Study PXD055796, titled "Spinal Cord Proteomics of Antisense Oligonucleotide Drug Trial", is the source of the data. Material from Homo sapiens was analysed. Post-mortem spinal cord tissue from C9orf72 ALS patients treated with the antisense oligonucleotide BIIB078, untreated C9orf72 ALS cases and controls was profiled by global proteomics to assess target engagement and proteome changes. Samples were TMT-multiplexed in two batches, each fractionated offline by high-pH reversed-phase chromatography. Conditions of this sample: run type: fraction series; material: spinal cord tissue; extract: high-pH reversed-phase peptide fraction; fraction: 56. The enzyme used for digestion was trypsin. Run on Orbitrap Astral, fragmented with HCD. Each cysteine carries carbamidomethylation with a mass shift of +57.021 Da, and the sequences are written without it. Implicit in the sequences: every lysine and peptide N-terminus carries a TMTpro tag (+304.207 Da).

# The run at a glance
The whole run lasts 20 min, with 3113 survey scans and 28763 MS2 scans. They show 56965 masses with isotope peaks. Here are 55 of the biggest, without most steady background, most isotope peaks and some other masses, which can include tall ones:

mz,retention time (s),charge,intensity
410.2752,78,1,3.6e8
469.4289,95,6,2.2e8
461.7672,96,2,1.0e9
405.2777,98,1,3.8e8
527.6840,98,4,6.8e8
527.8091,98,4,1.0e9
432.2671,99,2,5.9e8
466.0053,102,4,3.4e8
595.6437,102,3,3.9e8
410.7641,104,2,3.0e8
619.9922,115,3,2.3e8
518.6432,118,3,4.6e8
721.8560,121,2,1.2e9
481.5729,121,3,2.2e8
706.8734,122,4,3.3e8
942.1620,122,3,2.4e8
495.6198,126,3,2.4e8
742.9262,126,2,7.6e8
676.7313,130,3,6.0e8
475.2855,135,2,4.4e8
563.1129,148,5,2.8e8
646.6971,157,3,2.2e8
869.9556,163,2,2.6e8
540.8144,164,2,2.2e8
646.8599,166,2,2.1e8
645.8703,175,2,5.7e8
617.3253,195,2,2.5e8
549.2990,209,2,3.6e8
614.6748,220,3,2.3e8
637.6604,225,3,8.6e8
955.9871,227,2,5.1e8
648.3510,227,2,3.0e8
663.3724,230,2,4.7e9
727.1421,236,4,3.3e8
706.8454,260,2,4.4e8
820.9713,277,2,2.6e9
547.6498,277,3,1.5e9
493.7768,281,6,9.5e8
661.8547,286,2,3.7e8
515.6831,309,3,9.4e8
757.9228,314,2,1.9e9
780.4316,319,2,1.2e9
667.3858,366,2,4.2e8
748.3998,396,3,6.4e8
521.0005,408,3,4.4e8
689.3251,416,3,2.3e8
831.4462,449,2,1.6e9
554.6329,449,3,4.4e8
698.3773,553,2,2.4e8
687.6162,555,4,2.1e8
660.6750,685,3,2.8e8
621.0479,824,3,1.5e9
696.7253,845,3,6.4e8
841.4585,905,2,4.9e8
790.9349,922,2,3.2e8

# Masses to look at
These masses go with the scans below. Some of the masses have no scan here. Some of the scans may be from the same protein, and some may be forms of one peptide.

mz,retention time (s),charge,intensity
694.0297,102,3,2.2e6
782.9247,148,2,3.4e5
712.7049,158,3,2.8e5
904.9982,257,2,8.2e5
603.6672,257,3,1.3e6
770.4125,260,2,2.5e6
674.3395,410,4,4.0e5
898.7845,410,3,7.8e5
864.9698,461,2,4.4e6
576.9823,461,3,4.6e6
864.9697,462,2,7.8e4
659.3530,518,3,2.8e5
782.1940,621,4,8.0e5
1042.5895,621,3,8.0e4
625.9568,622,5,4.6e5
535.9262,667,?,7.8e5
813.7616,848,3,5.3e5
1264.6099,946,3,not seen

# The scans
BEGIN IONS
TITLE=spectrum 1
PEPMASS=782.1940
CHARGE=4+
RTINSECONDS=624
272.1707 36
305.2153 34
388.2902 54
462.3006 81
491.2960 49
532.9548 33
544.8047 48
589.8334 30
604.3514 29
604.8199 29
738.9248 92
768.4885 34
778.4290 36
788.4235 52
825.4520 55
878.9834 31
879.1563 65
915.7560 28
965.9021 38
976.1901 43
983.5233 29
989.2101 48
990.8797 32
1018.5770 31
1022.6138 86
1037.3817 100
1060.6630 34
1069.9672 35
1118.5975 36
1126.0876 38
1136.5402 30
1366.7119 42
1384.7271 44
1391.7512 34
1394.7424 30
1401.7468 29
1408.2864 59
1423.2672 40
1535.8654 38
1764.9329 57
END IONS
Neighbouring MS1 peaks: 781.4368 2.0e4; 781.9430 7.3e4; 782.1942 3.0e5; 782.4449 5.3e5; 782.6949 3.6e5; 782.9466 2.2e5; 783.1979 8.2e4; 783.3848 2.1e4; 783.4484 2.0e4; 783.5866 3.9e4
What each peak is:
272.1707,y2
1060.6630,y6
1535.8654,y10
825.4520,y11 2+
1764.9329,y12
879.1563,y17 3+
491.2960,b1
462.3006,b2 2+
738.9248,b7 2+
1118.5975,b14 2+
878.9834,b10-H2O 2+
305.2153,whole tag
First choice: WKPPMIDNPSYQGIWKPR
ID confidence: 90%

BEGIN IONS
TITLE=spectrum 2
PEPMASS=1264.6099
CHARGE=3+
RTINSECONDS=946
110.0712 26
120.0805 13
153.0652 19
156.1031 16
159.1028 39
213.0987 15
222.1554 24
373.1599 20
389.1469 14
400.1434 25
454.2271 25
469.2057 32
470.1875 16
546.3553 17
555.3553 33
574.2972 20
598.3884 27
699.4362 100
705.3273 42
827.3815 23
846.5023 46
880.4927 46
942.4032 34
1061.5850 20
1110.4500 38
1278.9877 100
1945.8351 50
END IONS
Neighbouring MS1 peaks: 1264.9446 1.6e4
What each peak is:
598.3884,y2
699.4362,y3
846.5023,y4
1061.5850,y6
827.3815,b4
942.4032,b5
389.1469,int SDW
120.0805,Imm-F
First choice: DEYDDLSDLTAAQQETLSDWESQFTFK with an M+1 precursor
ID confidence: 60%

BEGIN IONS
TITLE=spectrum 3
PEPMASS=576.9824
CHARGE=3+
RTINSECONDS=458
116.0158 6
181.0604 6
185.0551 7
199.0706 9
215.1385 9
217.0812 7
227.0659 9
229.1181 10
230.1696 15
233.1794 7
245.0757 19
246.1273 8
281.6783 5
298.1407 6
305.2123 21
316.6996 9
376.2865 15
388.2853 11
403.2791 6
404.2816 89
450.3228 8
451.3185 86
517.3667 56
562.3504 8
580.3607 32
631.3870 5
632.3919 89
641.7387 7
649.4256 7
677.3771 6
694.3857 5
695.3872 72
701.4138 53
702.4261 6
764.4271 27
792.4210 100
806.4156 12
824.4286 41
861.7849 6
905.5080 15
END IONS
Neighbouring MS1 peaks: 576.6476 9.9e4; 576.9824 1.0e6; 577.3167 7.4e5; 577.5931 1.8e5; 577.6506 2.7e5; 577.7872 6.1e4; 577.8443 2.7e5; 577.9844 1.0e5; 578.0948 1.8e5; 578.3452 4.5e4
What each peak is:
451.3185,y1
580.3607,y2
695.3872,y3
824.4286,y4
404.2816,b1
517.3667,b2
632.3919,b3
792.4210,b4
905.5080,b5
562.3504,y2-H2O
281.6783,y2-H2O 2+
677.3771,y3-H2O
806.4156,y4-H2O
376.2865,a1
764.4271,a4
217.0812,int ED-CO
227.0659,int ED-H2O
229.1181,int ID
245.0757,int ED
305.2123,whole tag
First choice: VIDCLEDEK
ID confidence: 99%

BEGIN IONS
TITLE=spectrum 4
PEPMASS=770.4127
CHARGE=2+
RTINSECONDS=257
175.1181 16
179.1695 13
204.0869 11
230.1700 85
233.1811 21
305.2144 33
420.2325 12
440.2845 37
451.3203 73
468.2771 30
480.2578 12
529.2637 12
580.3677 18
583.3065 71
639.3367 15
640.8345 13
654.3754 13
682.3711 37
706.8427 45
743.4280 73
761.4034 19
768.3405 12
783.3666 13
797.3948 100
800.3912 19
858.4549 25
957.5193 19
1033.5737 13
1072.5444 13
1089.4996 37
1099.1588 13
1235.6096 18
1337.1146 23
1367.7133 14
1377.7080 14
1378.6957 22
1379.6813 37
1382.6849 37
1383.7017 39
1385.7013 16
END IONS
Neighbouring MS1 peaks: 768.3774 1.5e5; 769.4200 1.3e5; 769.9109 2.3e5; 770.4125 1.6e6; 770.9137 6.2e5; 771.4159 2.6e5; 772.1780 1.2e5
What each peak is:
451.3203,y1
580.3677,y2
743.4280,y3
858.4549,y4
957.5193,y5
1072.5444,y6
468.2771,b1
583.3065,b2
682.3711,b3
797.3948,b4
1089.4996,b6
440.2845,a1
654.3754,a3
761.4034,precursor-H2O 2+
305.2144,whole tag
First choice: YDVDYEK
ID confidence: 99%

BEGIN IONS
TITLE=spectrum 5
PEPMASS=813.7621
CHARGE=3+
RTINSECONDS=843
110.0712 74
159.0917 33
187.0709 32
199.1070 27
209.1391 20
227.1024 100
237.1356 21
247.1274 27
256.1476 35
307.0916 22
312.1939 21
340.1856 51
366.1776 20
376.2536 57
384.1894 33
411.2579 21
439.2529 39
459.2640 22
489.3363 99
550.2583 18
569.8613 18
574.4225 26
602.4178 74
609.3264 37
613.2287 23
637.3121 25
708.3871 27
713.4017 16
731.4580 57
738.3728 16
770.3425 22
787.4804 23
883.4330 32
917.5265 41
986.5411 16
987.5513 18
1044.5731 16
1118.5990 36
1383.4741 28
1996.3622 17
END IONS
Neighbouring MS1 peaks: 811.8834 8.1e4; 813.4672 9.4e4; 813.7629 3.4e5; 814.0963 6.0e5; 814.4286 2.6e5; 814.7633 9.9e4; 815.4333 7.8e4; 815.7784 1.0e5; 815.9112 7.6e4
What each peak is:
247.1274,y2
384.1894,y3
770.3425,y6
883.4330,y7
376.2536,b1
489.3363,b2
602.4178,b3
731.4580,b4
917.5265,b6
1118.5990,b8
366.1776,y3-H2O
986.5411,b7-H2O
574.4225,a3
187.0709,int EG
199.1070,int PE-CO
209.1391,int HV-CO
227.1024,int PE
237.1356,int HV
340.1856,int PEI
439.2529,int PEIV
110.0712,Imm-H
159.0917,Imm-W
987.5513,b7-H2O 13C
First choice: ALLEGESNPEIVIWAEHVE
ID confidence: 99%

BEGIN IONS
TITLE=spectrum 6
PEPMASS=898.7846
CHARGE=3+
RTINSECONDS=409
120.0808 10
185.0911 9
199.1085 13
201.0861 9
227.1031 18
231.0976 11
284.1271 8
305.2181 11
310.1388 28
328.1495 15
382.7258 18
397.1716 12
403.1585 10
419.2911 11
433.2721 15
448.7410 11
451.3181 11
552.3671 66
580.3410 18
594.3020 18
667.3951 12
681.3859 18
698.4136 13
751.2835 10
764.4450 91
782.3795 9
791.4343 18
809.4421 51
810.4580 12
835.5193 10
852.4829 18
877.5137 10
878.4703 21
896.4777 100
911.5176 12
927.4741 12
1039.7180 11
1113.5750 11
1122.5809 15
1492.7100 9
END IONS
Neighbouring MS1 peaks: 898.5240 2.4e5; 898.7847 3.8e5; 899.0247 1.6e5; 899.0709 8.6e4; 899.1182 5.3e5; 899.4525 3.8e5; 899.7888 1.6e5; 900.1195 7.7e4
What each peak is:
451.3181,y1
552.3671,y2
667.3951,y3
764.4450,y4
382.7258,y4 2+
911.5176,y5
1113.5750,y7
433.2721,b1
580.3410,b2
681.3859,b3
809.4421,b4
896.4777,b5
1122.5809,b7
791.4343,b4-H2O
878.4703,b5-H2O
1492.7100,b11-H2O
185.0911,int SP
199.1085,int PE-CO
201.0861,int EA
227.1031,int PE
231.0976,int ET
310.1388,int PET-H2O
328.1495,int PET
120.0808,Imm-F
First choice: QFTQSPETEASADSFPDTK
ID confidence: 99%

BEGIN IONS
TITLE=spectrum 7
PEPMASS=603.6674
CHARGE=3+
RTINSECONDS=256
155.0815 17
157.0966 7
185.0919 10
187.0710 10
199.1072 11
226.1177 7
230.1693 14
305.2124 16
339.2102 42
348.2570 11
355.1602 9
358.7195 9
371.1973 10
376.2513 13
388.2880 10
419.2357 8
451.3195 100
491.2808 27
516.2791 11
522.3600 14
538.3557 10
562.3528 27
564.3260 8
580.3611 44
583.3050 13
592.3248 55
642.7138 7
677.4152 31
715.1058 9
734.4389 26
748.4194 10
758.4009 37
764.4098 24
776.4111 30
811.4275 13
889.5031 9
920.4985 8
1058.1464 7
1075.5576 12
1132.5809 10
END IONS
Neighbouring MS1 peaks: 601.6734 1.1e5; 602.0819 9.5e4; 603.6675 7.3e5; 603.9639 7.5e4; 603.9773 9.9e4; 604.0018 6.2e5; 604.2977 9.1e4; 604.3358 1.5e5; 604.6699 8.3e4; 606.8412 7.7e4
What each peak is:
451.3195,y1
580.3611,y2
677.4152,y3
339.2102,y3 2+
734.4389,y4
920.4985,y6
376.2513,b1
491.2808,b2
592.3248,b3
776.4111,b5
889.5031,b6
1075.5576,b8
1132.5809,b9
562.3528,y2-H2O
358.7195,y4-H2O 2+
758.4009,b5-H2O
348.2570,a1
564.3260,a3
748.4194,a5
155.0815,int GP
157.0966,int PS-CO
185.0919,int PS
187.0710,int GE
199.1072,int TP
305.2124,whole tag
First choice: ADTPSLGEGPEK
ID confidence: 99%

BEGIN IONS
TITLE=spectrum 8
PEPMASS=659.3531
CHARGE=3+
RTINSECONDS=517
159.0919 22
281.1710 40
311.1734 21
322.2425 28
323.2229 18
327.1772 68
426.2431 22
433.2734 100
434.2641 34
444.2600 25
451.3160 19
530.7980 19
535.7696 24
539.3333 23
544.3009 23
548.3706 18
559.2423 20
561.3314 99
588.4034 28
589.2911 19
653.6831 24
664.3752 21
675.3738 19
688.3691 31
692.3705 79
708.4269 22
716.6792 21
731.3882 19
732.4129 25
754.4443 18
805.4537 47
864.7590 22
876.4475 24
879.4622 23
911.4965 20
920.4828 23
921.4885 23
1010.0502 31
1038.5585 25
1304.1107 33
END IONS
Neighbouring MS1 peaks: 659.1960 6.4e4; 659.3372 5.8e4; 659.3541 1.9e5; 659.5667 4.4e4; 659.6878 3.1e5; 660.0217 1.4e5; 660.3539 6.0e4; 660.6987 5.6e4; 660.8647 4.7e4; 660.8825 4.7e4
What each peak is:
444.2600,y4
433.2734,b1
561.3314,b2
692.3705,b3
805.4537,b4
920.4828,b5
327.1772,y3-H2O
426.2431,y4-H2O
539.3333,y5-H2O
1038.5585,y9-H2O
544.3009,b2-NH3
664.3752,a3
653.6831,precursor-NH3 3+
921.4885,b5 13C
First choice: QQMLDQEELLVST[Dehydrated]R
ID confidence: 20%
Also possible: QQMLDQEELLVS[Dehydrated]TR, 15%

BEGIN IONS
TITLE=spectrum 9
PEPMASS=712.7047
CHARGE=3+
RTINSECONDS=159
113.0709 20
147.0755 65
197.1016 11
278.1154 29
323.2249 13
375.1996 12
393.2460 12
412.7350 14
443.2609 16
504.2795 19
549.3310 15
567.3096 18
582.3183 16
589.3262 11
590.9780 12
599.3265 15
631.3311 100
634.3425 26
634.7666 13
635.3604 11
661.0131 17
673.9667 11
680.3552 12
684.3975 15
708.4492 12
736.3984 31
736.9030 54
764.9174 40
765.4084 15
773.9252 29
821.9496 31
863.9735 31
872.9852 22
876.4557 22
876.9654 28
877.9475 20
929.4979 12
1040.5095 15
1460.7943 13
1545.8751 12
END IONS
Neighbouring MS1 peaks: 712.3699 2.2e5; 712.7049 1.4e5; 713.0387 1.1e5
What each peak is:
147.0755,y1
278.1154,y2
412.7350,b4 2+
631.3311,b9 2+
736.3984,b11 2+
736.9030,b11 2+ 13C
First choice: HRPEEGPPGPLGRTAMQ with an M+2 precursor
ID confidence: 45%
Also possible: HRPEEGPPGPLGRTAMQ[Deamidated] with an M+1 precursor, 10%

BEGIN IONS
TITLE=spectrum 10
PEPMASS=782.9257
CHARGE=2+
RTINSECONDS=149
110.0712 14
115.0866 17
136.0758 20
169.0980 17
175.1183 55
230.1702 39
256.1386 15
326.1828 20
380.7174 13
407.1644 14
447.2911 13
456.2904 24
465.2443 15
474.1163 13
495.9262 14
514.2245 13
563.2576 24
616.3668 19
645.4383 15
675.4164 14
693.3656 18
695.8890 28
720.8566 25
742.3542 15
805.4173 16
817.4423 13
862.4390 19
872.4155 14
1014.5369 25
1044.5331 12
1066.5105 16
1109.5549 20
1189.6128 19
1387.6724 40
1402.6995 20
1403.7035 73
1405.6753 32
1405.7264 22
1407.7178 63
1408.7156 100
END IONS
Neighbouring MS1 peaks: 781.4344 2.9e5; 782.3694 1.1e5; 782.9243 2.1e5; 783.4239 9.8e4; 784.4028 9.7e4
What each peak is:
175.1183,y1
456.2904,y4
805.4173,y7
862.4390,y8
1189.6128,y11
447.2911,b2
817.4423,b6
1109.5549,b8
326.1828,y3-NH3
136.0758,Imm-Y
First choice: AAQQGGYEIPAR
ID confidence: 99%

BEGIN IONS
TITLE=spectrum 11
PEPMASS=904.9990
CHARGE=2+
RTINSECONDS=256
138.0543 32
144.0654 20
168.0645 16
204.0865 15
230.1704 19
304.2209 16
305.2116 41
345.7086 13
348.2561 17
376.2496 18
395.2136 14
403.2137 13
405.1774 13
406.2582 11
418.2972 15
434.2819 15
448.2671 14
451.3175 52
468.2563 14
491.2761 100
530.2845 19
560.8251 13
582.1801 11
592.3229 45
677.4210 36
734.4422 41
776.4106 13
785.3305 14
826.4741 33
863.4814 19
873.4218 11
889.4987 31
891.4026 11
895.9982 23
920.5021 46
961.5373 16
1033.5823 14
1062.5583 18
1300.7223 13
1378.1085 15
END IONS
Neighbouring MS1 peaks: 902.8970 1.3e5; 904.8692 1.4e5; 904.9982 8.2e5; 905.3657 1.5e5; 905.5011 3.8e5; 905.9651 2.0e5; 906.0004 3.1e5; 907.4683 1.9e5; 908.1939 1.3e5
The same neutral mass as scan 7, in a different charge state and at about the same time. The peaks in common include that scan's b2, b3, b5, b6, y1, y3, y4 and y6.
What each peak is:
451.3175,y1
677.4210,y3
734.4422,y4
863.4814,y5
920.5021,y6
1033.5823,y7
376.2496,b1
491.2761,b2
592.3229,b3
776.4106,b5
889.4987,b6
1300.7223,y10-H2O
348.2561,a1
895.9982,precursor-H2O 2+
305.2116,whole tag
First choice: ADTPSLGEGPEK
ID confidence: 99%

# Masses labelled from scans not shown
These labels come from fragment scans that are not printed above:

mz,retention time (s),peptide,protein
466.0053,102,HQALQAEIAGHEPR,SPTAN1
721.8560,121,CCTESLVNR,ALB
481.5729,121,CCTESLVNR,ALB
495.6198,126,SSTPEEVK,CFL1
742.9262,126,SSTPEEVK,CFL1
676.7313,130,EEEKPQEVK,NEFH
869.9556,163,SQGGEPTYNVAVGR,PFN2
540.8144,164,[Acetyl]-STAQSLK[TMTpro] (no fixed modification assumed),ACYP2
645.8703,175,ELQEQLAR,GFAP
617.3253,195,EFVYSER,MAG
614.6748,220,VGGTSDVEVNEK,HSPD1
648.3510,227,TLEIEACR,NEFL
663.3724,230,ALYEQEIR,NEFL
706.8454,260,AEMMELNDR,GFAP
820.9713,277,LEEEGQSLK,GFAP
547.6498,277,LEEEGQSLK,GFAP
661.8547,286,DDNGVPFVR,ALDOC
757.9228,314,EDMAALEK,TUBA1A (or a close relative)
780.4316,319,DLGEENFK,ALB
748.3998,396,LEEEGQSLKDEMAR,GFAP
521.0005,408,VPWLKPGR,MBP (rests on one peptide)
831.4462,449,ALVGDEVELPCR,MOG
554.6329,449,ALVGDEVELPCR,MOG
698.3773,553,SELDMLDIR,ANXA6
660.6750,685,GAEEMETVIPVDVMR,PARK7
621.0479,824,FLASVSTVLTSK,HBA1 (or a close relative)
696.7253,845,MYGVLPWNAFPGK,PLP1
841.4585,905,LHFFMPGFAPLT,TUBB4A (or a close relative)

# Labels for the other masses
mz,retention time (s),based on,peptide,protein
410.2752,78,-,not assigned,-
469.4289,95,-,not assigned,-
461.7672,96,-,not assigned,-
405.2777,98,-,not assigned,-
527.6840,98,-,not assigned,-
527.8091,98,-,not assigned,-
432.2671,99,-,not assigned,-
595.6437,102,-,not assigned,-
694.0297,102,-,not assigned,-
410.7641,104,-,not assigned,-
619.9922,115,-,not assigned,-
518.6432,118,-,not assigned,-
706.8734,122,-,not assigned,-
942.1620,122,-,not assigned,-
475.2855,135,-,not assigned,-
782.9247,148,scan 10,AAQQGGYEIPAR,KLC1 (or a close relative)
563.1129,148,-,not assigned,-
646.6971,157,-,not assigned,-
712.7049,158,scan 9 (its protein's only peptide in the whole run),HRPEEGPPGPLGRTAMQ with an M+2 precursor (only a guess),"INPP5D, if the peptide is right (rests on one peptide)"
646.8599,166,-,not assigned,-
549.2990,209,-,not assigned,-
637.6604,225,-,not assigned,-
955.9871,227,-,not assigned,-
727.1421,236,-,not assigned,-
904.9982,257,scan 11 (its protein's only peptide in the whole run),ADTPSLGEGPEK,STXBP2 (rests on one peptide)
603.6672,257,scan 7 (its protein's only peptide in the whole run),ADTPSLGEGPEK,STXBP2 (rests on one peptide)
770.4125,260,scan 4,YDVDYEK,PDIA3
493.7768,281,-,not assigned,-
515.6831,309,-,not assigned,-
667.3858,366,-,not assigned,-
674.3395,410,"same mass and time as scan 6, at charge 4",QFTQSPETEASADSFPDTK,SYNM
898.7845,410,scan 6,QFTQSPETEASADSFPDTK,SYNM
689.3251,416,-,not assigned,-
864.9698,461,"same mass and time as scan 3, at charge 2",VIDCLEDEK,SYNM
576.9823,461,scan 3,VIDCLEDEK,SYNM
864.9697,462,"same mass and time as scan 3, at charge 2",VIDCLEDEK,SYNM
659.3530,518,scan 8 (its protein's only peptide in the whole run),QQMLDQEELLVST[Dehydrated]R (only a guess),"KIF5A, if the peptide is right (rests on one peptide)"
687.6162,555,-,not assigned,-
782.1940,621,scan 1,WKPPMIDNPSYQGIWKPR,CANX
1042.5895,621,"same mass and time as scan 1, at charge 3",WKPPMIDNPSYQGIWKPR,CANX
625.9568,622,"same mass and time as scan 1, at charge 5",WKPPMIDNPSYQGIWKPR,CANX
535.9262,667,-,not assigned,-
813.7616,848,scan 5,ALLEGESNPEIVIWAEHVE,SYNM
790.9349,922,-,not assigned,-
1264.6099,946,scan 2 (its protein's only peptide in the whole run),DEYDDLSDLTAAQQETLSDWESQFTFK with an M+1 precursor (uncertain),"PGRMC1, if the peptide is right (rests on one peptide)"

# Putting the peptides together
- Scans 3, 5 and 6: 3 peptides of Synemin (SYNM, O15061). These scans cover residues 272-280, 313-331 and 649-667 of its 1565 residues.